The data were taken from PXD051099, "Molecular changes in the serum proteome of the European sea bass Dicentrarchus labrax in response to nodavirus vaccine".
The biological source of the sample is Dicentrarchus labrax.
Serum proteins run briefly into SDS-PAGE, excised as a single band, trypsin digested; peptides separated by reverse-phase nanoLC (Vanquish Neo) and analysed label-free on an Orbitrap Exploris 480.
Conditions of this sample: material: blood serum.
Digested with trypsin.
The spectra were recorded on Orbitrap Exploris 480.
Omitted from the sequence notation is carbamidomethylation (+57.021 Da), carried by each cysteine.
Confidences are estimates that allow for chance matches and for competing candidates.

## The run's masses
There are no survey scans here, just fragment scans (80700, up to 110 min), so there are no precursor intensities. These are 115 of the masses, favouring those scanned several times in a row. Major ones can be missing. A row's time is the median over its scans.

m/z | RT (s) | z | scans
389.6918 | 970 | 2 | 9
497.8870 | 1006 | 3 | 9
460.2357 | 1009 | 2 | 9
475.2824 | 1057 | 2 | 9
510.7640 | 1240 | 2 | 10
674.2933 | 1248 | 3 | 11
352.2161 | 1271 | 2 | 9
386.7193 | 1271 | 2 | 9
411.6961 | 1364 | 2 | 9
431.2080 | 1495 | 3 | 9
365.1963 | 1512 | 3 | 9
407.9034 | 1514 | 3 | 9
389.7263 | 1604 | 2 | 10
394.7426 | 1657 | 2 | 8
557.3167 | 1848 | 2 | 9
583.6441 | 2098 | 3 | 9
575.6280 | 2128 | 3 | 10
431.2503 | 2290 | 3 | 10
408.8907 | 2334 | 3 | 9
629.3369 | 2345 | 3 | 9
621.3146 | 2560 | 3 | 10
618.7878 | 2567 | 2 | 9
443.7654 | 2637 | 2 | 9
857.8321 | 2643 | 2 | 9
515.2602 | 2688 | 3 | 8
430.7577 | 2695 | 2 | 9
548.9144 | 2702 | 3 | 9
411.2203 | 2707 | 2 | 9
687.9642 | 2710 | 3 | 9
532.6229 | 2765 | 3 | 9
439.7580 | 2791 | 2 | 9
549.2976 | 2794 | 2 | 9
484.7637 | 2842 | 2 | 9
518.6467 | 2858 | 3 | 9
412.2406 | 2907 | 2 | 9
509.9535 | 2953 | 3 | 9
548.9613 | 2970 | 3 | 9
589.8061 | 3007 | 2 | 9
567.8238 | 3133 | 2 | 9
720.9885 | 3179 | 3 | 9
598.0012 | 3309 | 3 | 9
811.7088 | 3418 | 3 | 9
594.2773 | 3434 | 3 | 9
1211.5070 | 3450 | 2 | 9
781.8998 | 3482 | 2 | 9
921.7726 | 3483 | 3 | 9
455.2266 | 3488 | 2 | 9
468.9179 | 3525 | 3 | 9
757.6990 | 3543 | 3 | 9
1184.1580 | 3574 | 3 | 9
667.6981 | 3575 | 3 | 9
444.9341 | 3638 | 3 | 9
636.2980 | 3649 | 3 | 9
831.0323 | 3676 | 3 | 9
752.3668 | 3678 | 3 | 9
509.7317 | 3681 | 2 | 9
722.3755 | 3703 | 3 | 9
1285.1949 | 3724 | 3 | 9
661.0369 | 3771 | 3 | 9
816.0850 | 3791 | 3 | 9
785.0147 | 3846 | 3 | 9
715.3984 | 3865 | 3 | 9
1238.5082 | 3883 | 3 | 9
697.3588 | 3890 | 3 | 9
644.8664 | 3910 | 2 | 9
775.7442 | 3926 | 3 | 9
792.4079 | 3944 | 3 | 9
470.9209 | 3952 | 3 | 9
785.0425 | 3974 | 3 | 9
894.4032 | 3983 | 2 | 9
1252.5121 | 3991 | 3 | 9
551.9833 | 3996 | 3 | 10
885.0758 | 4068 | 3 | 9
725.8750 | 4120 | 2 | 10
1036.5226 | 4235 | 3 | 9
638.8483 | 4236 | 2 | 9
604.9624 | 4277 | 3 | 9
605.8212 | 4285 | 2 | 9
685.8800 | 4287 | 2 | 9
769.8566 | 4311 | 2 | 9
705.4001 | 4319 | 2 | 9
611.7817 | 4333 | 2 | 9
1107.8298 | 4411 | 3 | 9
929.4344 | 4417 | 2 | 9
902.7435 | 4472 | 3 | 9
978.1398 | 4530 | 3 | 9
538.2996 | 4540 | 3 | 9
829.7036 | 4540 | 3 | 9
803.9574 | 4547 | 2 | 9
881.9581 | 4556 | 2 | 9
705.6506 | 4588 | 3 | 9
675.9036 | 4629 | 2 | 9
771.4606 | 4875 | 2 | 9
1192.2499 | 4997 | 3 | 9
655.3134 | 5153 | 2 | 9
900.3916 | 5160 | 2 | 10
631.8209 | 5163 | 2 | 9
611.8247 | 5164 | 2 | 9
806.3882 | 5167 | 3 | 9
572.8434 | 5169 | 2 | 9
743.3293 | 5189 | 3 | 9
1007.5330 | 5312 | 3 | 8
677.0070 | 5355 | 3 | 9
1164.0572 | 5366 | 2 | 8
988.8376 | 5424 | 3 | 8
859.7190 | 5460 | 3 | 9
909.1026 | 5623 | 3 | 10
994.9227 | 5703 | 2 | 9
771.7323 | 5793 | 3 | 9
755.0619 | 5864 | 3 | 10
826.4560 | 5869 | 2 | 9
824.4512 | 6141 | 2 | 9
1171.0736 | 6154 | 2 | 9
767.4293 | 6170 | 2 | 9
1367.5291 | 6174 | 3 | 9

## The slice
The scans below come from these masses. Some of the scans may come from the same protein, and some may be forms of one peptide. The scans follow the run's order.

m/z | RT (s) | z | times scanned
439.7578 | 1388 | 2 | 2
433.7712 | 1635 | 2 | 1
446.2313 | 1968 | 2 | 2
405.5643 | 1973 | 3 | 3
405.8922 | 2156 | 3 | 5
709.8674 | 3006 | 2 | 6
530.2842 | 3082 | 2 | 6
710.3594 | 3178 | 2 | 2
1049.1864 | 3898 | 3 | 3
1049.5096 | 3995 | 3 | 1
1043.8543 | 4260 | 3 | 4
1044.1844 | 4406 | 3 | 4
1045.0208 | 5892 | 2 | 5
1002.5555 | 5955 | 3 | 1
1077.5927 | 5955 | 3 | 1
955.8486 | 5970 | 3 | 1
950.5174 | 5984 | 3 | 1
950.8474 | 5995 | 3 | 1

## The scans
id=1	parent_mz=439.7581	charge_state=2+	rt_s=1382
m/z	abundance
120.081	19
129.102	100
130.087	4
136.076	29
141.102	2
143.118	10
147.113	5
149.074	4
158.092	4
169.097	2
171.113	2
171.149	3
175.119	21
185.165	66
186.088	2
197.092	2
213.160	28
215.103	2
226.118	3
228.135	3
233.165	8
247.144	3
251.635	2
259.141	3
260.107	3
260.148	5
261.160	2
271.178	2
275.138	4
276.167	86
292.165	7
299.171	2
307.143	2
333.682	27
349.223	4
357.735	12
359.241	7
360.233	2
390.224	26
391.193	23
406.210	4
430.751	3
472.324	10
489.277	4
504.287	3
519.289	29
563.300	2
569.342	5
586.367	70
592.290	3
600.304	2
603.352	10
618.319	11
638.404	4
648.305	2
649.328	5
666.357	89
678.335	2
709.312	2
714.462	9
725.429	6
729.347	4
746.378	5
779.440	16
Top hit: VLFKDTR - near certain, 99%
Fragment matches:
* 175.12 = y1
* 276.17 = y2
* 391.19 = y3
* 519.29 = y4
* 260.15 = y4 2+
* 666.36 = y5
* 333.68 = y5 2+
* 779.44 = y6
* 390.22 = y6 2+
* 213.16 = b2
* 603.35 = b5
* 158.09 = y1-NH3
* 259.14 = y2-NH3
* 251.64 = y4-NH3 2+
* 649.33 = y5-NH3
* 185.17 = a2
* 430.75 = parent-H2O 2+
* 233.17 = internal LF-CO
* 261.16 = internal LF
* 120.08 = immonium F

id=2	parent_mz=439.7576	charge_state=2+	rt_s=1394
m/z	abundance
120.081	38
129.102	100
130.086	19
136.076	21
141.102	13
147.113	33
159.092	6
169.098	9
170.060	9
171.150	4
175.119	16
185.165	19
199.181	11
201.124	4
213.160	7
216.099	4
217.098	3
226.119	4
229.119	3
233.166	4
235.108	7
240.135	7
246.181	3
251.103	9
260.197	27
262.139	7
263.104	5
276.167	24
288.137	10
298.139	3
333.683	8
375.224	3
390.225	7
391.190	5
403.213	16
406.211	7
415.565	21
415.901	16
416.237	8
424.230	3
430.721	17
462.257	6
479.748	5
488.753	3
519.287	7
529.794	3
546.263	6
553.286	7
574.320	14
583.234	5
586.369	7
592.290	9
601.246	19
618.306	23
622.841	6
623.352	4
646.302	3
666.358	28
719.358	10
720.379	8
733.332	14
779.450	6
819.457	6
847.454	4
The same precursor as scan 1 and at about the same time. Recurring here: that scan's y1, y2, y3, y4, y5, y5 2+, y6 and y6 2+.
Top hit: VLFKDTR - near certain, 99%
Fragment matches:
* 175.12 = y1
* 276.17 = y2
* 391.19 = y3
* 519.29 = y4
* 666.36 = y5
* 333.68 = y5 2+
* 779.45 = y6
* 390.23 = y6 2+
* 213.16 = b2
* 185.17 = a2
* 120.08 = immonium F
Likely co-fragmented peptide: IIDEKTNELDK (3+, m/z 439.90): y1 147.11, y2 262.14, y3 375.22, y5 618.31, y6 719.36, y7 847.45

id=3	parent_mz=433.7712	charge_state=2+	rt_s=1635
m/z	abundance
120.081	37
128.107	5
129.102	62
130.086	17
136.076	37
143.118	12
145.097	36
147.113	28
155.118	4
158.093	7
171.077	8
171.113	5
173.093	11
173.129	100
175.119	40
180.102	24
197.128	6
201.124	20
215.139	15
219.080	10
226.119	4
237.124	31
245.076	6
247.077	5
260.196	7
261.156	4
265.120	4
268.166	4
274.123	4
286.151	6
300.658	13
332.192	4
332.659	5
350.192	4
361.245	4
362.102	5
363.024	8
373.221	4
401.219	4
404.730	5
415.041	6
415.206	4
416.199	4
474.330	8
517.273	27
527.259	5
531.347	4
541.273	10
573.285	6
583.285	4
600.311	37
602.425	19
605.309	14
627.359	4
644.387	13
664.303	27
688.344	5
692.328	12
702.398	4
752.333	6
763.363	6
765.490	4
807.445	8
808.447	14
Top hit: TYKLTLK - near certain, 99%
Fragment matches:
* 147.11 = y1
* 260.20 = y2
* 361.25 = y3
* 474.33 = y4
* 602.43 = y5
* 765.49 = y6
* 265.12 = b2
* 129.10 = y1-H2O
* 130.09 = y1-NH3
* 237.12 = a2
* 136.08 = immonium Y

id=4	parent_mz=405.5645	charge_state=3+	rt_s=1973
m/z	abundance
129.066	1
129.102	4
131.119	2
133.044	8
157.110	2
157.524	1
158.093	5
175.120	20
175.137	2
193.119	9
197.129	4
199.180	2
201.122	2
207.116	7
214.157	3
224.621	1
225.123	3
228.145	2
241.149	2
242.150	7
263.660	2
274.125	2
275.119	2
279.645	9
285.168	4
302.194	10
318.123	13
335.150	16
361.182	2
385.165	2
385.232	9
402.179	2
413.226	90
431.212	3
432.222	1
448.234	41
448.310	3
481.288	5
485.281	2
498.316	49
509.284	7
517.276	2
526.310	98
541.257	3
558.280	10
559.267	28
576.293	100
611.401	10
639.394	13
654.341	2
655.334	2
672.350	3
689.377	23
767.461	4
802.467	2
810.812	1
Top hit: RAGQLLQLCR - near certain, 99%
Fragment matches:
* 175.12 = y1
* 335.15 = y2
* 448.23 = y3
* 224.62 = y3 2+
* 576.29 = y4
* 689.38 = y5
* 802.47 = y6
* 228.15 = b2
* 285.17 = b3
* 413.23 = b4
* 207.12 = b4 2+
* 526.31 = b5
* 263.66 = b5 2+
* 639.39 = b6
* 767.46 = b7
* 157.11 = y1-H2O
* 158.09 = y1-NH3
* 318.12 = y2-NH3
* 431.21 = y3-NH3
* 558.28 = y4-H2O
* 559.27 = y4-NH3
* 672.35 = y5-NH3
* 509.28 = b5-NH3
* 385.23 = a4
* 498.32 = a5
* 611.40 = a6
* 129.07 = internal AG
* 214.16 = internal QL-CO
* 242.15 = internal QL
* 274.13 = internal LC
* 402.18 = internal QLC
* 133.04 = immonium C(cam)

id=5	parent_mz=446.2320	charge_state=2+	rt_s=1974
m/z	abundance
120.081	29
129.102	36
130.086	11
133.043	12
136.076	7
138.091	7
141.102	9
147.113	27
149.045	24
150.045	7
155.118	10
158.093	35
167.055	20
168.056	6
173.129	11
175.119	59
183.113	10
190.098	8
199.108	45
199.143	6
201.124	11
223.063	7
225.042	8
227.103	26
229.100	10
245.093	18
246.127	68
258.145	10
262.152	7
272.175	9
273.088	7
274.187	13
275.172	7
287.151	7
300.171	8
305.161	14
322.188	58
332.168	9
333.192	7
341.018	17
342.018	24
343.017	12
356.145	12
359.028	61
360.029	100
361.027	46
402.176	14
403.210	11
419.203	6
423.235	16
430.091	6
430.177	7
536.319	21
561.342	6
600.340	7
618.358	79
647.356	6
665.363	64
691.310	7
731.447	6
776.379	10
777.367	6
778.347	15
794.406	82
Top hit: PEEITFR - near certain, 99%
Fragment matches:
* 175.12 = y1
* 322.19 = y2
* 423.24 = y3
* 536.32 = y4
* 665.36 = y5
* 794.41 = y6
* 227.10 = b2
* 356.15 = b3
* 158.09 = y1-NH3
* 305.16 = y2-NH3
* 647.36 = y5-H2O
* 199.11 = a2
* 120.08 = immonium F

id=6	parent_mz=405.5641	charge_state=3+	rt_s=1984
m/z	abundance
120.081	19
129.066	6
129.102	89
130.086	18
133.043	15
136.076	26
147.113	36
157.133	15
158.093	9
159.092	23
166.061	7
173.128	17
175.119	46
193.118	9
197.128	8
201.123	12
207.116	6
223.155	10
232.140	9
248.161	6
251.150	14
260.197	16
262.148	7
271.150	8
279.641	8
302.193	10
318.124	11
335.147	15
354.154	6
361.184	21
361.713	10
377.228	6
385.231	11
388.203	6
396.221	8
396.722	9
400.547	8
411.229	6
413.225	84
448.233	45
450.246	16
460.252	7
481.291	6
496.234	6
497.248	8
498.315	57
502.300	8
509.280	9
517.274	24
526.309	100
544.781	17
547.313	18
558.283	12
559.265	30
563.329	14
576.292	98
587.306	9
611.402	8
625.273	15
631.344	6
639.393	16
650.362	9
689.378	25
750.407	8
Same precursor as scan 4 and at about the same time. Shared peaks include scan 4's b4 2+, b5, b6, y1, y2, y3, y4 and y5.
Top hit: RAGQLLQLCR - near certain, 99%
Fragment matches:
* 175.12 = y1
* 335.15 = y2
* 448.23 = y3
* 576.29 = y4
* 689.38 = y5
* 413.23 = b4
* 207.12 = b4 2+
* 526.31 = b5
* 639.39 = b6
* 158.09 = y1-NH3
* 318.12 = y2-NH3
* 558.28 = y4-H2O
* 559.27 = y4-NH3
* 509.28 = b5-NH3
* 385.23 = a4
* 498.32 = a5
* 611.40 = a6
* 129.07 = internal AG
* 133.04 = immonium C(cam)

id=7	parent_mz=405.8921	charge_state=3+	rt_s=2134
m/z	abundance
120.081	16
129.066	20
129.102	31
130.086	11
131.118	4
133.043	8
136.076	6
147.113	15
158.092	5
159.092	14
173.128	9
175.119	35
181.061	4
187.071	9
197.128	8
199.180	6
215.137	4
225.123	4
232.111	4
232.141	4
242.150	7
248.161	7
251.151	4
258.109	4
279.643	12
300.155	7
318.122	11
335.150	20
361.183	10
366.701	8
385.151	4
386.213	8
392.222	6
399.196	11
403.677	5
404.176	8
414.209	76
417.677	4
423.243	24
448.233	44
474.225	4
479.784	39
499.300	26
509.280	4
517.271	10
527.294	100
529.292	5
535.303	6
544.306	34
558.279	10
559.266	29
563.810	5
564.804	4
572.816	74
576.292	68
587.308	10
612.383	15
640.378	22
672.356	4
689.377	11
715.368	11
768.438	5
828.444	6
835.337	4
Against scan 4, this peptide measures about 0.98 Da heavier. Recurring here: scan 4's y1, y2, y3, y4 and y5. Shifted by that mass: that scan's b4 to 414.21, b5 to 527.29, b6 to 640.38, b7 to 768.44.
Top hit: RAGQ[Deamidated]LLQLCR - very likely, 95%
Fragment matches:
* 175.12 = y1
* 335.15 = y2
* 448.23 = y3
* 576.29 = y4
* 689.38 = y5
* 414.21 = b4
* 527.29 = b5
* 640.38 = b6
* 768.44 = b7
* 158.09 = y1-NH3
* 318.12 = y2-NH3
* 558.28 = y4-H2O
* 559.27 = y4-NH3
* 672.36 = y5-NH3
* 509.28 = b5-H2O
* 386.21 = a4
* 499.30 = a5
* 612.38 = a6
* 129.07 = internal AG
* 187.07 = internal GQ[Deamidated]
* 242.15 = internal LQ
* 258.11 = internal AGQ[Deamidated]
* 300.16 = internal GQ[Deamidated]L
* 133.04 = immonium C(cam)

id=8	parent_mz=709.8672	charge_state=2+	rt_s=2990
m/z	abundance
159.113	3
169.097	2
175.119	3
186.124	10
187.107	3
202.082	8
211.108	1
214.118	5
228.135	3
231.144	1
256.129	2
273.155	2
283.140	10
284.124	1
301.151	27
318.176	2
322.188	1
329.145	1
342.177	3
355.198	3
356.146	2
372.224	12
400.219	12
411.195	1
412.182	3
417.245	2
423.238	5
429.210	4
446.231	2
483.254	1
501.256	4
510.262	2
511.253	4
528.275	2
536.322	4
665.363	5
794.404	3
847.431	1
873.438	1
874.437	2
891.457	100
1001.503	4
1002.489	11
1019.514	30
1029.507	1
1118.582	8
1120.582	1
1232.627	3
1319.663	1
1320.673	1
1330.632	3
Against scan 5, this peptide measures about 527.27 Da heavier. Shared peaks include scan 5's y1, y2, y3, y4, y5 and y6.
Top hit: VSNVQPEEITFR - near certain, 99%
Fragment matches:
* 175.12 = y1
* 322.19 = y2
* 423.24 = y3
* 536.32 = y4
* 665.36 = y5
* 794.40 = y6
* 891.46 = y7
* 446.23 = y7 2+
* 1019.51 = y8
* 510.26 = y8 2+
* 1118.58 = y9
* 1232.63 = y10
* 1319.66 = y11
* 187.11 = b2
* 301.15 = b3
* 400.22 = b4
* 528.28 = b5
* 874.44 = y7-NH3
* 1001.50 = y8-H2O
* 1002.49 = y8-NH3
* 501.26 = y8-H2O 2+
* 169.10 = b2-H2O
* 283.14 = b3-H2O
* 284.12 = b3-NH3
* 511.25 = b5-NH3
* 159.11 = a2
* 273.16 = a3
* 372.22 = a4
* 186.12 = internal NV-CO
* 202.08 = internal SN
* 214.12 = internal NV
* 228.14 = internal VQ
* 342.18 = internal NVQ
* 356.15 = internal PEE
* 429.21 = internal SNVQ
* 1320.67 = y11 13C

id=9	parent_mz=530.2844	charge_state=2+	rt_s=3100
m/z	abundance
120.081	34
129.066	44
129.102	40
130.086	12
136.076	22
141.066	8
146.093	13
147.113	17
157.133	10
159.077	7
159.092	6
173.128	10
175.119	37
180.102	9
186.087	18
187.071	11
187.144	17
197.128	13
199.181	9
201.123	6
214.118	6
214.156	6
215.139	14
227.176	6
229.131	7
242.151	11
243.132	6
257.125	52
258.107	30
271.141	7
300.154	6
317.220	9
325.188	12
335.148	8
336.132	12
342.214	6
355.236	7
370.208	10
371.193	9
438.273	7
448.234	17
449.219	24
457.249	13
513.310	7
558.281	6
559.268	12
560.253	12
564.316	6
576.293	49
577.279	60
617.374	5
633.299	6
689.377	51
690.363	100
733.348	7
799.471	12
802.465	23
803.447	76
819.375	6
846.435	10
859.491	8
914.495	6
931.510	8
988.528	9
Compared with scan 7, this peptide measures about 156.10 Da lighter. Shared peaks include scan 7's y1, y2, y3, y4 and y5. Shifted by that mass: that scan's b4 to 258.11 (b3 here), b5 to 371.19 (b4 here).
Top hit: AGQ[Deamidated]LLQLCR - likely, 65%; else AGQLLQ[Deamidated]LCR - long shot, 30%
The fragments leave the site open.
Fragment matches (first sequence):
* 175.12 = y1
* 335.15 = y2
* 448.23 = y3
* 576.29 = y4
* 689.38 = y5
* 802.47 = y6
* 931.51 = y7
* 988.53 = y8
* 129.07 = b2
* 258.11 = b3
* 371.19 = b4
* 558.28 = y4-H2O
* 559.27 = y4-NH3
* 300.15 = internal GQ[Deamidated]L
* 355.24 = internal LLQ

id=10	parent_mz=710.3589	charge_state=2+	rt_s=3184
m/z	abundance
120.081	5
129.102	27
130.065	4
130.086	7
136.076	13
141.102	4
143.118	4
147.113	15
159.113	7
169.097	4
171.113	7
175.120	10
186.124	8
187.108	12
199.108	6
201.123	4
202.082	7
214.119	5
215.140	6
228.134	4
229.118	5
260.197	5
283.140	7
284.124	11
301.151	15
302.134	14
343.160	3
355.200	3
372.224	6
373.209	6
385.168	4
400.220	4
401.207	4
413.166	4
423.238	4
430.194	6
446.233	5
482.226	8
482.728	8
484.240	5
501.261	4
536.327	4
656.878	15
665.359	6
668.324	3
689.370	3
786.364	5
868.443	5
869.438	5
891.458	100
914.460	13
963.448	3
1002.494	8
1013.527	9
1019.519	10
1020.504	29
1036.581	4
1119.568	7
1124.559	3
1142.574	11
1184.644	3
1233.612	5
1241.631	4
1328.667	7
Compared with scan 8, the neutral mass is about 0.98 Da heavier. Shared peaks include scan 8's b2, b3, b4, y1, y3, y5, y7 and y7 2+. Shifted by that mass: that scan's y8 to 1020.50, y9 to 1119.57, y10 to 1233.61.
Top hit: VSNVQ[Deamidated]PEEITFR - near certain, 99%
Fragment matches:
* 175.12 = y1
* 423.24 = y3
* 665.36 = y5
* 891.46 = y7
* 446.23 = y7 2+
* 1020.50 = y8
* 1119.57 = y9
* 1233.61 = y10
* 187.11 = b2
* 301.15 = b3
* 400.22 = b4
* 1002.49 = y8-H2O
* 169.10 = b2-H2O
* 283.14 = b3-H2O
* 284.12 = b3-NH3
* 159.11 = a2
* 372.22 = a4
* 186.12 = internal NV-CO
* 201.12 = internal VQ[Deamidated]-CO
* 202.08 = internal SN
* 214.12 = internal NV
* 215.14 = internal IT
* 229.12 = internal VQ[Deamidated]
* 343.16 = internal NVQ[Deamidated]
* 430.19 = internal SNVQ[Deamidated]
* 120.08 = immonium F

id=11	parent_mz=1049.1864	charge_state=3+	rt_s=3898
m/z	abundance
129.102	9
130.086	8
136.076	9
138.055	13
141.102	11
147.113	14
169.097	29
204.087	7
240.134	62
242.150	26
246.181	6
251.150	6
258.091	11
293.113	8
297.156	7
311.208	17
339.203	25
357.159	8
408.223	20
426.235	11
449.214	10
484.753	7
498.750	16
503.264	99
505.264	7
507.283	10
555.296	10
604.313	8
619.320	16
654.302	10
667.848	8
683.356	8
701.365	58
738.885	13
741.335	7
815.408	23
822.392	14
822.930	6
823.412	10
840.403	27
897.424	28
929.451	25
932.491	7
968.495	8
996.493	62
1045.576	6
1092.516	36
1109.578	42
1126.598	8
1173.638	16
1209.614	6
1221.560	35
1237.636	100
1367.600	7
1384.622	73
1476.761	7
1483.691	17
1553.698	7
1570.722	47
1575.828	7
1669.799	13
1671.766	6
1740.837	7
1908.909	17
Top hit: IHQQM[Oxidation]SVGVLQPAAVSVYEYNNPTPCVK - near certain, 99%
Fragment matches:
* 147.11 = y1
* 246.18 = y2
* 503.26 = y4
* 604.31 = y5
* 701.37 = y6
* 815.41 = y7
* 929.45 = y8
* 1092.52 = y9
* 1221.56 = y10
* 1384.62 = y11
* 1483.69 = y12
* 1570.72 = y13
* 1669.80 = y14
* 1740.84 = y15
* 1908.91 = y17
* 251.15 = b2
* 654.30 = b5
* 741.34 = b6
* 840.40 = b7
* 897.42 = b8
* 449.21 = b8 2+
* 996.49 = b9
* 498.75 = b9 2+
* 1109.58 = b10
* 555.30 = b10 2+
* 1237.64 = b11
* 619.32 = b11 2+
* 667.85 = b12 2+
* 1476.76 = b14
* 738.89 = b14 2+
* 1575.83 = b15
* 129.10 = y1-H2O
* 130.09 = y1-NH3
* 683.36 = y6-H2O
* 1367.60 = y11-NH3
* 1553.70 = y13-NH3
* 822.39 = b7-H2O
* 932.49 = b9-CH4SO
* 1045.58 = b10-CH4SO
* 1173.64 = b11-CH4SO
* 822.93 = b16-H2O 2+
* 968.50 = a9
* 141.10 = internal PA-CO
* 169.10 = internal PA
* 240.13 = internal PAA
* 242.15 = internal LQ
* 258.09 = internal PC
* 293.11 = internal YE
* 297.16 = internal QPA
* 339.20 = internal LQP
* 357.16 = internal PCV
* 426.24 = internal PAAVS
* 136.08 = immonium Y

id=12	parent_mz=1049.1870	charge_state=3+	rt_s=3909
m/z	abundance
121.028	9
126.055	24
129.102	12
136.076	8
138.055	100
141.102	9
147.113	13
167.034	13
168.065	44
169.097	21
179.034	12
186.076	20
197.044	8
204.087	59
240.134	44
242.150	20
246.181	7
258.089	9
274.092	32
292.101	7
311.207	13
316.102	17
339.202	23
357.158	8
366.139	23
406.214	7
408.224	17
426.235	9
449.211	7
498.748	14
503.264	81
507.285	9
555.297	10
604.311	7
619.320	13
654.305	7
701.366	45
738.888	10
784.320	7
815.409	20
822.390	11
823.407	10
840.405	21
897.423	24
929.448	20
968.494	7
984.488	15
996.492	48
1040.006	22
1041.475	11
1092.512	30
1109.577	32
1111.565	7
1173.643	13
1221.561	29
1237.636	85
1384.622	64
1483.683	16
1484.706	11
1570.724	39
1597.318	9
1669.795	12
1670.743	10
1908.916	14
The same precursor as scan 11 and at about the same time. Shared peaks include that scan's y8, y9, y10, y11, y12, y13, y14 and y17.
Top hit: IHQQM[Oxidation]SVGVLQPAAVSVYEYNNPTPCVK - near certain, 99%
Fragment matches:
* 147.11 = y1
* 246.18 = y2
* 406.21 = y3
* 503.26 = y4
* 604.31 = y5
* 701.37 = y6
* 815.41 = y7
* 929.45 = y8
* 1092.51 = y9
* 1221.56 = y10
* 1384.62 = y11
* 1483.68 = y12
* 1570.72 = y13
* 1669.80 = y14
* 1908.92 = y17
* 654.31 = b5
* 840.41 = b7
* 897.42 = b8
* 449.21 = b8 2+
* 996.49 = b9
* 498.75 = b9 2+
* 1109.58 = b10
* 555.30 = b10 2+
* 1237.64 = b11
* 619.32 = b11 2+
* 738.89 = b14 2+
* 129.10 = y1-H2O
* 822.39 = b7-H2O
* 1173.64 = b11-CH4SO
* 968.49 = a9
* 141.10 = internal PA-CO
* 169.10 = internal PA
* 240.13 = internal PAA
* 242.15 = internal LQ
* 258.09 = internal PC
* 339.20 = internal LQP
* 357.16 = internal PCV
* 426.24 = internal PAAVS
* 136.08 = immonium Y

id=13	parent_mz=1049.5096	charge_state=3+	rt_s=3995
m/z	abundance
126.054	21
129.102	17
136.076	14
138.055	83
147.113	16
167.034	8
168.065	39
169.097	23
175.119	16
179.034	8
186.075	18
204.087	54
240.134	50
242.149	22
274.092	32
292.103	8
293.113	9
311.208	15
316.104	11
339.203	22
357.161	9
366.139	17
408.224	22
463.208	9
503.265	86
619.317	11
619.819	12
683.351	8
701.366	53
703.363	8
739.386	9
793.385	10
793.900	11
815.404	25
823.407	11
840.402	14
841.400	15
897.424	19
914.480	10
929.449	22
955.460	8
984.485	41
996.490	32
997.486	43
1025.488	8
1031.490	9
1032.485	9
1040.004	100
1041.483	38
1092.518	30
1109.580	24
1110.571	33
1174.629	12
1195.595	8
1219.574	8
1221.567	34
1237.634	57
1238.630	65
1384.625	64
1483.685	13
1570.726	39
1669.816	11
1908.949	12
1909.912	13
Top hit: IHQQM[Oxidation]SVGVLQ[Deamidated]PAAVSVYEYNNPTPCVK - long shot, 30%; else IHQQM[Oxidation]SVGVLQPAAVSVYEYNNPTPCVK picked at isotope +1 - long shot, 10%; else none of these - toss-up, 60%
Deamidation and a 13C precursor both add about 1 Da.
Fragment matches (first sequence):
* 147.11 = y1
* 503.27 = y4
* 701.37 = y6
* 815.40 = y7
* 929.45 = y8
* 1092.52 = y9
* 1221.57 = y10
* 1384.63 = y11
* 1483.69 = y12
* 1570.73 = y13
* 1669.82 = y14
* 1908.95 = y17
* 840.40 = b7
* 897.42 = b8
* 996.49 = b9
* 1109.58 = b10
* 1238.63 = b11
* 619.82 = b11 2+
* 739.39 = b14 2+
* 129.10 = y1-H2O
* 683.35 = y6-H2O
* 1174.63 = b11-CH4SO
* 823.41 = b16-H2O 2+
* 240.13 = internal PAA
* 242.15 = internal AAV
* 339.20 = internal PAAV
* 357.16 = internal PCV
* 136.08 = immonium Y

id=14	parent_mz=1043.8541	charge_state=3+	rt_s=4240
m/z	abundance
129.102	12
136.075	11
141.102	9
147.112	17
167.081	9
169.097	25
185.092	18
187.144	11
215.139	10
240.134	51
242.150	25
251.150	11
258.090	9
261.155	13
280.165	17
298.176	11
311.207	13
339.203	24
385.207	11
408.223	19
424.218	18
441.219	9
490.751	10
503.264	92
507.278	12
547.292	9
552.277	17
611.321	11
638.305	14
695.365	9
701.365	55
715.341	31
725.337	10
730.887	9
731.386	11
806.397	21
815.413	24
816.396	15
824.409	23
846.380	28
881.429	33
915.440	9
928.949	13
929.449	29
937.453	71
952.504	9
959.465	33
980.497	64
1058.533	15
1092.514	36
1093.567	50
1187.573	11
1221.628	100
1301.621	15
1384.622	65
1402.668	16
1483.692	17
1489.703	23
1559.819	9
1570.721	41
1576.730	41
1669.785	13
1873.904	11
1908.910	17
Relative to scan 11, the neutral mass is about 16.00 Da lighter. Recurring here: scan 11's y7, y8, y9, y11, y12, y13, y14 and y17. Moved by the same mass, divided by the ion's charge: scan 11's b5 to 638.31, b6 to 725.34, b7 to 824.41, b8 to 881.43, b8 2+ to 441.22.
Top hit: IHQQMSVGVLQPAAVSVYEYNNPTPCVK - near certain, 99%
Fragment matches:
* 147.11 = y1
* 503.26 = y4
* 701.37 = y6
* 815.41 = y7
* 929.45 = y8
* 1092.51 = y9
* 1384.62 = y11
* 1483.69 = y12
* 1570.72 = y13
* 1669.79 = y14
* 1908.91 = y17
* 251.15 = b2
* 638.31 = b5
* 725.34 = b6
* 824.41 = b7
* 881.43 = b8
* 441.22 = b8 2+
* 980.50 = b9
* 490.75 = b9 2+
* 1093.57 = b10
* 547.29 = b10 2+
* 1221.63 = b11
* 611.32 = b11 2+
* 695.37 = b13 2+
* 730.89 = b14 2+
* 1559.82 = b15
* 129.10 = y1-H2O
* 806.40 = b7-H2O
* 952.50 = a9
* 141.10 = internal PA-CO
* 169.10 = internal PA
* 240.13 = internal PAA
* 242.15 = internal LQ
* 258.09 = internal PC
* 339.20 = internal LQP
* 136.08 = immonium Y
* 731.39 = b14 2+ 13C
Likely co-fragmented peptide: ITPSLSSTNEVLMYQYNK (2+, m/z 1044.52): b2 215.14, y2 261.16, y3 424.22, y4 552.28, y5 715.34, y6 846.38, y7 959.47, y8 1058.53, y9 1187.57, y10 1301.62, y11 1402.67, y12 1489.70, y13 1576.73, y16 1873.90

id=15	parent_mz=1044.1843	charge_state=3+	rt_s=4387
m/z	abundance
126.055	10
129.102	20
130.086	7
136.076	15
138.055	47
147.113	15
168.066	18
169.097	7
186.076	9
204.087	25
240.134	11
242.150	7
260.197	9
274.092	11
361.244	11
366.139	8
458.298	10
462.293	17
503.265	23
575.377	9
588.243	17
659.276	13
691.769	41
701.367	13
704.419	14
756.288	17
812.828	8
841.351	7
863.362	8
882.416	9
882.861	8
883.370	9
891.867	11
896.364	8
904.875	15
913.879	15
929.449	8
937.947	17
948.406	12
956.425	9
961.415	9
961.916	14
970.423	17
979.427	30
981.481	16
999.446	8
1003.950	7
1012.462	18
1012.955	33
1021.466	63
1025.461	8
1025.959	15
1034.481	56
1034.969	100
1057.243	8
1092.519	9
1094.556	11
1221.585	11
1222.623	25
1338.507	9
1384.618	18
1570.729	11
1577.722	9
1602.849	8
Top hit: IHQQ[Deamidated]MSVGVLQPAAVSVYEYNNPTPCVK - toss-up, 45%; else IHQ[Deamidated]QMSVGVLQPAAVSVYEYNNPTPCVK - long shot, 35%; else none of these - long shot, 20%
The fragments leave the site open.
Fragment matches (first sequence):
* 147.11 = y1
* 503.27 = y4
* 701.37 = y6
* 929.45 = y8
* 1092.52 = y9
* 1384.62 = y11
* 1570.73 = y13
* 882.42 = b8
* 981.48 = b9
* 1094.56 = b10
* 1222.62 = b11
* 129.10 = y1-H2O
* 130.09 = y1-NH3
* 136.08 = immonium Y

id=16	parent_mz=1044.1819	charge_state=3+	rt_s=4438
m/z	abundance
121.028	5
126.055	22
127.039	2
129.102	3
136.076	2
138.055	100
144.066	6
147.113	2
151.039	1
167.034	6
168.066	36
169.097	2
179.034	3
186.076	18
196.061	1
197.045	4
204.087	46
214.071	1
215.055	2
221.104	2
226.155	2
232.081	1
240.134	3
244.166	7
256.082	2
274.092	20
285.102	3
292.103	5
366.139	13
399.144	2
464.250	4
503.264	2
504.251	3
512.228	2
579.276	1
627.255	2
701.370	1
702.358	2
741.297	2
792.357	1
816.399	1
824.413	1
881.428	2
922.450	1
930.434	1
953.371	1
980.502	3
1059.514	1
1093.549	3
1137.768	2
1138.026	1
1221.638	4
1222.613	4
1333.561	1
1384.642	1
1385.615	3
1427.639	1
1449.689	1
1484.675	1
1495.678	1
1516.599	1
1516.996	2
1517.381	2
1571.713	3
Against scan 14, the neutral mass is about 0.98 Da heavier. The peaks in common include that scan's b7, b8, b9, b11, y1, y4 and y6. Moved by the same mass: that scan's y7 to 816.40, y8 to 930.43, y11 to 1385.62, y12 to 1484.68, y13 to 1571.71.
Top hit: IHQQMSVGVLQPAAVSVYEYNN[Deamidated]PTPCVK - likely, 75%; else IHQQMSVGVLQPAAVSVYEYN[Deamidated]NPTPCVK - long shot, 10%; else none of these - long shot, 15%
The fragments leave the site open.
Fragment matches (first sequence):
* 147.11 = y1
* 503.26 = y4
* 701.37 = y6
* 816.40 = y7
* 930.43 = y8
* 1385.62 = y11
* 1484.68 = y12
* 1571.71 = y13
* 824.41 = b7
* 881.43 = b8
* 980.50 = b9
* 1221.64 = b11
* 129.10 = y1-H2O
* 136.08 = immonium Y

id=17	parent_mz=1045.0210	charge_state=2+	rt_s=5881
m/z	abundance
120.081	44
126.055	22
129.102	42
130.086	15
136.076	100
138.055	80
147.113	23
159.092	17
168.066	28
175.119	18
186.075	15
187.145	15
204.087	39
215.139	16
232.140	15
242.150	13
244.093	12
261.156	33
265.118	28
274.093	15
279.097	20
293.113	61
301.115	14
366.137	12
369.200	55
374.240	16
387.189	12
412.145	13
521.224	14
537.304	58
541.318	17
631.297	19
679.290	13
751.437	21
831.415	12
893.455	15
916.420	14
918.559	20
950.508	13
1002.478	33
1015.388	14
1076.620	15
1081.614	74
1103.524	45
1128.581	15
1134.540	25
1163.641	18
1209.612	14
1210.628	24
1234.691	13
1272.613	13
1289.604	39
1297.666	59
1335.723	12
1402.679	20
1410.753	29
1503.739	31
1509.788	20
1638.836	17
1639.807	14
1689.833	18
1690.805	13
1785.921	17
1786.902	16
Top hit: YELDSALSEGSSVTIYLNK - near certain, 99%
Fragment matches:
* 147.11 = y1
* 261.16 = y2
* 374.24 = y3
* 537.30 = y4
* 751.44 = y6
* 1210.63 = y11
* 1297.67 = y12
* 1410.75 = y13
* 293.11 = b2
* 521.22 = b4
* 679.29 = b6
* 129.10 = y1-H2O
* 130.09 = y1-NH3
* 265.12 = a2
* 387.19 = internal LDSA
* 136.08 = immonium Y

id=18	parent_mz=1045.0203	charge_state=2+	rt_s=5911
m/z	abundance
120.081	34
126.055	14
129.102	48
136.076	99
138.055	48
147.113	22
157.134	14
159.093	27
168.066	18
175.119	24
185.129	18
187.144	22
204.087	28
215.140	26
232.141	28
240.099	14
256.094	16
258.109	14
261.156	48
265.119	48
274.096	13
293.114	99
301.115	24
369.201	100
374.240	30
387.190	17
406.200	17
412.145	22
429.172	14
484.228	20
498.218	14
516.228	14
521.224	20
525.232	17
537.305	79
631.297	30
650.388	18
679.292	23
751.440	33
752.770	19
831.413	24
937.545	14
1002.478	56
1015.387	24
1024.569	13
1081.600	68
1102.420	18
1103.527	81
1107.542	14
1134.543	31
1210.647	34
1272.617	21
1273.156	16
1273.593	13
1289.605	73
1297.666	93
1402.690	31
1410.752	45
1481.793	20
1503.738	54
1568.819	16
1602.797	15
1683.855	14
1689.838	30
The same precursor as scan 17. Shared peaks include that scan's y1, y2, y3, y4, y6, y11, y12 and y13.
Top hit: YELDSALSEGSSVTIYLNK - near certain, 99%
Fragment matches:
* 147.11 = y1
* 261.16 = y2
* 374.24 = y3
* 537.31 = y4
* 650.39 = y5
* 751.44 = y6
* 937.55 = y8
* 1024.57 = y9
* 1081.60 = y10
* 1210.65 = y11
* 1297.67 = y12
* 1410.75 = y13
* 1481.79 = y14
* 1568.82 = y15
* 1683.86 = y16
* 293.11 = b2
* 406.20 = b3
* 521.22 = b4
* 679.29 = b6
* 129.10 = y1-H2O
* 265.12 = a2
* 157.13 = internal AL-CO
* 185.13 = internal AL
* 187.14 = internal TI-CO
* 215.14 = internal TI
* 387.19 = internal LDSA
* 136.08 = immonium Y

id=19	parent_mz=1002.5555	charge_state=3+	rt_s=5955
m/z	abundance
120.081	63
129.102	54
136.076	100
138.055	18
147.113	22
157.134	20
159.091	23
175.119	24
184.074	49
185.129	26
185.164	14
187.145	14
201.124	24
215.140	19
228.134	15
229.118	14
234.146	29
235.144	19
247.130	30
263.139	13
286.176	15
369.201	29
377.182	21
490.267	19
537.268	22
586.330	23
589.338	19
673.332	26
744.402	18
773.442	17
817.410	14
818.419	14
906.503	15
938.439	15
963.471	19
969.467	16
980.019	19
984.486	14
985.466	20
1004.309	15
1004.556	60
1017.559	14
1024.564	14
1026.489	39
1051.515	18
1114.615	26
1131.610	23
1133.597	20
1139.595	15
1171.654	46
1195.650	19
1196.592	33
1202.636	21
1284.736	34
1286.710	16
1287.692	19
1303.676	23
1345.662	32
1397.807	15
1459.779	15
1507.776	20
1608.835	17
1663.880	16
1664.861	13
Top hit: RIATMSILDIGLLTGFTANTNDLNLLSK - very likely, 90%
Fragment matches:
* 147.11 = y1
* 234.15 = y2
* 1017.56 = y9
* 1131.61 = y10
* 1202.64 = y11
* 1303.68 = y12
* 1507.78 = y14
* 1608.84 = y15
* 773.44 = b7
* 1114.62 = b10
* 1171.65 = b11
* 586.33 = b11 2+
* 1284.74 = b12
* 1397.81 = b13
* 129.10 = y1-H2O
* 286.18 = internal IAT
* 377.18 = internal GFTA
* 120.08 = immonium F

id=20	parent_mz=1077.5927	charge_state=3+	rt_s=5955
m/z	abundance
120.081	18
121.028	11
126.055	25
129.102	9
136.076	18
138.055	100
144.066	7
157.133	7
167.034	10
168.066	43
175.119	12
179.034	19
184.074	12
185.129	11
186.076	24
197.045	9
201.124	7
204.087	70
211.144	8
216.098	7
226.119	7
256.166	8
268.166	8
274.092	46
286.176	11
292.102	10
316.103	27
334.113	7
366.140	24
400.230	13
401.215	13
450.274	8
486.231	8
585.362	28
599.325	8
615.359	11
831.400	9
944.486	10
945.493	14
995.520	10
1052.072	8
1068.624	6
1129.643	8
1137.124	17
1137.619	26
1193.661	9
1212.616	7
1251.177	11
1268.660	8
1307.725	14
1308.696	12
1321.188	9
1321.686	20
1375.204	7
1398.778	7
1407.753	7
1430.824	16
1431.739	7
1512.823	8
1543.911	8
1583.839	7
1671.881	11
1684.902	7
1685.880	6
Top hit: IATMSILDIGLLTGFTANTNDLNLLSKGPAR - very likely, 90%
Fragment matches:
* 175.12 = y1
* 400.23 = y4
* 615.36 = y6
* 1398.78 = y13
* 1512.82 = y14
* 1583.84 = y15
* 1684.90 = y16
* 995.52 = y19 2+
* 1052.07 = y20 2+
* 1137.12 = y22 2+
* 1193.66 = y23 2+
* 1251.18 = y24 2+
* 1307.73 = y25 2+
* 1407.75 = y27 2+
* 185.13 = b2
* 286.18 = b3
* 268.17 = b3-H2O
* 486.23 = b5-H2O
* 599.33 = b6-H2O
* 157.13 = a2
* 226.12 = internal GPA
* 120.08 = immonium F
* 1137.62 = y22 2+ 13C

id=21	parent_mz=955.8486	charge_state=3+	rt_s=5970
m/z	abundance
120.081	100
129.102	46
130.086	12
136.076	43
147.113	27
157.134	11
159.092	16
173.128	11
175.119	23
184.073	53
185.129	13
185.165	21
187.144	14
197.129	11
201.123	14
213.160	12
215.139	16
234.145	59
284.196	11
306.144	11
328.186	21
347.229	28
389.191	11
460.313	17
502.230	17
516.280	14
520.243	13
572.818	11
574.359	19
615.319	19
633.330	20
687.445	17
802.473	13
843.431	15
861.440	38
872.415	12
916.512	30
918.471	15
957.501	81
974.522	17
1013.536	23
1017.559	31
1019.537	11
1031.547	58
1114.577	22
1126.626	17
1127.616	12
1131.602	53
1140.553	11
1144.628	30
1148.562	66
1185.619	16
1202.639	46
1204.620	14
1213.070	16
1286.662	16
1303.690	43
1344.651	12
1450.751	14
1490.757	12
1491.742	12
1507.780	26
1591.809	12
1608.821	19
Compared with scan 19, the neutral mass is about 140.12 Da lighter. The peaks in common include that scan's y1, y2, y9, y10, y11, y12, y14 and y15. Shifted by that mass: that scan's b7 to 633.33 (b6 here), b11 to 1031.55 (b10 here), b12 to 1144.63 (b11 here).
Top hit: IATM[Oxidation]SILDIGLLTGFTANTNDLNLLSK - near certain, 99%
Fragment matches:
* 147.11 = y1
* 234.15 = y2
* 347.23 = y3
* 460.31 = y4
* 574.36 = y5
* 687.45 = y6
* 802.47 = y7
* 916.51 = y8
* 1017.56 = y9
* 1131.60 = y10
* 1202.64 = y11
* 1303.69 = y12
* 1450.75 = y13
* 1507.78 = y14
* 1608.82 = y15
* 185.13 = b2
* 520.24 = b5
* 633.33 = b6
* 861.44 = b8
* 974.52 = b9
* 1031.55 = b10
* 1144.63 = b11
* 129.10 = y1-H2O
* 130.09 = y1-NH3
* 1114.58 = y10-NH3
* 1185.62 = y11-NH3
* 1286.66 = y12-NH3
* 1490.76 = y14-NH3
* 1591.81 = y15-NH3
* 502.23 = b5-H2O
* 615.32 = b6-H2O
* 843.43 = b8-H2O
* 1013.54 = b10-H2O
* 1126.63 = b11-H2O
* 157.13 = a2
* 173.13 = internal SI-CO
* 187.14 = internal LT-CO
* 197.13 = internal LT-H2O
* 201.12 = internal SI
* 215.14 = internal LT
* 284.20 = internal IGL
* 306.14 = internal TGF
* 120.08 = immonium F

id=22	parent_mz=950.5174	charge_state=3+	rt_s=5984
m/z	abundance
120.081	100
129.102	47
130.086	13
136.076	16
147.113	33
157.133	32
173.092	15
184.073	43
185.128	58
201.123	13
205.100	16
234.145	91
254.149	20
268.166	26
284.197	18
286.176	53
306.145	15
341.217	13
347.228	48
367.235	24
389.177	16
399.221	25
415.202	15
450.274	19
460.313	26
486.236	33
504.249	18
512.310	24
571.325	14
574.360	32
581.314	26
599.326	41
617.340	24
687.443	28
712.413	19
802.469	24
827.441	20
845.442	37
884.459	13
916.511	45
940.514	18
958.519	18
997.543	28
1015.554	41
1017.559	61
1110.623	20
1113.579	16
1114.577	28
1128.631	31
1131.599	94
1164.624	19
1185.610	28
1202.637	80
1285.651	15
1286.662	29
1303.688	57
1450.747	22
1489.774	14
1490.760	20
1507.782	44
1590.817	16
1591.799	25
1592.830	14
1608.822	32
Relative to scan 21, this peptide measures about 15.99 Da lighter. Recurring here: scan 21's y8, y9, y10, y11, y12, y13, y14 and y15. Moved by the same mass: scan 21's b5 to 504.25, b6 to 617.34, b8 to 845.44, b9 to 958.52, b10 to 1015.55.
Top hit: IATMSILDIGLLTGFTANTNDLNLLSK - near certain, 99%
Fragment matches:
* 147.11 = y1
* 234.15 = y2
* 347.23 = y3
* 460.31 = y4
* 574.36 = y5
* 687.44 = y6
* 802.47 = y7
* 916.51 = y8
* 1017.56 = y9
* 1131.60 = y10
* 1202.64 = y11
* 1303.69 = y12
* 1450.75 = y13
* 1507.78 = y14
* 1608.82 = y15
* 185.13 = b2
* 286.18 = b3
* 504.25 = b5
* 617.34 = b6
* 845.44 = b8
* 958.52 = b9
* 1015.55 = b10
* 1128.63 = b11
* 129.10 = y1-H2O
* 130.09 = y1-NH3
* 1113.58 = y10-H2O
* 1114.58 = y10-NH3
* 1185.61 = y11-NH3
* 1286.66 = y12-NH3
* 1489.77 = y14-H2O
* 1490.76 = y14-NH3
* 1590.82 = y15-H2O
* 1591.80 = y15-NH3
* 268.17 = b3-H2O
* 486.24 = b5-H2O
* 599.33 = b6-H2O
* 712.41 = b7-H2O
* 827.44 = b8-H2O
* 940.51 = b9-H2O
* 997.54 = b10-H2O
* 1110.62 = b11-H2O
* 157.13 = a2
* 173.09 = internal AT
* 201.12 = internal SI
* 284.20 = internal IGL
* 306.15 = internal TGF
* 341.22 = internal LNL
* 399.22 = internal LDIG
* 120.08 = immonium F

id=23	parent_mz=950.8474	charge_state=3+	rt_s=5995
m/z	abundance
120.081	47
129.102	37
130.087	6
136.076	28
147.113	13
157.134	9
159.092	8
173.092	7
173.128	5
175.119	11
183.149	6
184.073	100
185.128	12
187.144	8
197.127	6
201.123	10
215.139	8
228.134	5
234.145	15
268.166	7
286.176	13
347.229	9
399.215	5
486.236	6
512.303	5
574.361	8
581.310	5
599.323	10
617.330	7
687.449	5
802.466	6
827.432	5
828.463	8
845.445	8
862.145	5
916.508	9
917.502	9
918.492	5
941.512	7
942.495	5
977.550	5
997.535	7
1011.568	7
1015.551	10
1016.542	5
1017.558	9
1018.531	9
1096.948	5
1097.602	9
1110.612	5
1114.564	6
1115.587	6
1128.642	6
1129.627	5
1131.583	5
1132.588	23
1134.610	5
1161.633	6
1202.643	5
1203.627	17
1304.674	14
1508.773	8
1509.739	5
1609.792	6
Compared with scan 22, the neutral mass is about 0.99 Da heavier. Recurring here: scan 22's y1, y2, y3, y5, y6, y7, y8 and y9. Moved by the same mass: scan 22's y10 to 1132.59, y11 to 1203.63, y12 to 1304.67, y14 to 1508.77, y15 to 1609.79.
Top hit: IATMSILDIGLLTGFTAN[Deamidated]TNDLNLLSK - very likely, 90%; else IATMSILDIGLLTGFTANTN[Deamidated]DLNLLSK - long shot, 10%
The fragments leave the site open.
Fragment matches (first sequence):
* 147.11 = y1
* 234.15 = y2
* 347.23 = y3
* 574.36 = y5
* 687.45 = y6
* 802.47 = y7
* 916.51 = y8
* 1017.56 = y9
* 1132.59 = y10
* 1203.63 = y11
* 1304.67 = y12
* 1508.77 = y14
* 1609.79 = y15
* 918.49 = y17 2+
* 185.13 = b2
* 286.18 = b3
* 617.33 = b6
* 845.45 = b8
* 1015.55 = b10
* 1128.64 = b11
* 129.10 = y1-H2O
* 130.09 = y1-NH3
* 1114.56 = y10-H2O
* 268.17 = b3-H2O
* 486.24 = b5-H2O
* 599.32 = b6-H2O
* 827.43 = b8-H2O
* 997.54 = b10-H2O
* 1110.61 = b11-H2O
* 157.13 = a2
* 173.09 = internal AT
* 173.13 = internal SI-CO
* 187.14 = internal LT-CO
* 197.13 = internal LT-H2O
* 201.12 = internal SI
* 215.14 = internal LT
* 228.13 = internal LN
* 120.08 = immonium F

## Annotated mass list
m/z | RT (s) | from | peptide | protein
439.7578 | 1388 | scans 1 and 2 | VLFKDTR | Complement C3 (A0A8C4HN87)
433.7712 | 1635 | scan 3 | TYKLTLK | Complement C3 (A0A8C4HN87)
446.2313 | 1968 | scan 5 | PEEITFR | Complement C3 (A0A8C4HN87)
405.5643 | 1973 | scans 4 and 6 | RAGQLLQLCR | Complement C3 (A0A8C4HN87)
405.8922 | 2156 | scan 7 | RAGQ[Deamidated]LLQLCR | Complement C3 (A0A8C4HN87)
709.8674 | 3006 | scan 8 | VSNVQPEEITFR | Complement C3 (A0A8C4HN87)
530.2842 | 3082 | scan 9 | AGQ[Deamidated]LLQLCR (site uncertain) | Complement C3 (A0A8C4HN87)
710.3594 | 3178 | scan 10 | VSNVQ[Deamidated]PEEITFR | Complement C3 (A0A8C4HN87)
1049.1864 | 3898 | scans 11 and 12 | IHQQM[Oxidation]SVGVLQPAAVSVYEYNNPTPCVK | Complement C3 (A0A8C4HN87)
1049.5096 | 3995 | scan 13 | IHQQM[Oxidation]SVGVLQ[Deamidated]PAAVSVYEYNNPTPCVK (only a guess) | Complement C3 (A0A8C4HN87), if the peptide is right
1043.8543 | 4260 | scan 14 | IHQQMSVGVLQPAAVSVYEYNNPTPCVK | Complement C3 (A0A8C4HN87)
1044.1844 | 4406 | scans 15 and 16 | IHQQMSVGVLQPAAVSVYEYNN[Deamidated]PTPCVK (site uncertain) | Complement C3 (A0A8C4HN87)
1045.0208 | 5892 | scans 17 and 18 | YELDSALSEGSSVTIYLNK | Complement C3 (A0A8C4HN87)
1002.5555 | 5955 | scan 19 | RIATMSILDIGLLTGFTANTNDLNLLSK | Complement C3 (A0A8C4HN87)
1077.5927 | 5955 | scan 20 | IATMSILDIGLLTGFTANTNDLNLLSKGPAR | Complement C3 (A0A8C4HN87)
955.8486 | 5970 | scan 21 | IATM[Oxidation]SILDIGLLTGFTANTNDLNLLSK | Complement C3 (A0A8C4HN87)
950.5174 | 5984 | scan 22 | IATMSILDIGLLTGFTANTNDLNLLSK | Complement C3 (A0A8C4HN87)
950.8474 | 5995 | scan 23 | IATMSILDIGLLTGFTAN[Deamidated]TNDLNLLSK (site uncertain) | Complement C3 (A0A8C4HN87)

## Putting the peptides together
- Scans 1, 2, 3, 4, 5, 6, 7, 8, 9, 10, 11, 12, 14, 15, 16, 17, 18, 19, 20, 21, 22 and 23: 11 peptides of Complement C3 (LOC127354389, A0A8C4HN87). These scans cover residues 1354-1399, 1404-1462 and 1469-1478 of its 1641 residues. Scan 13 may belong here too.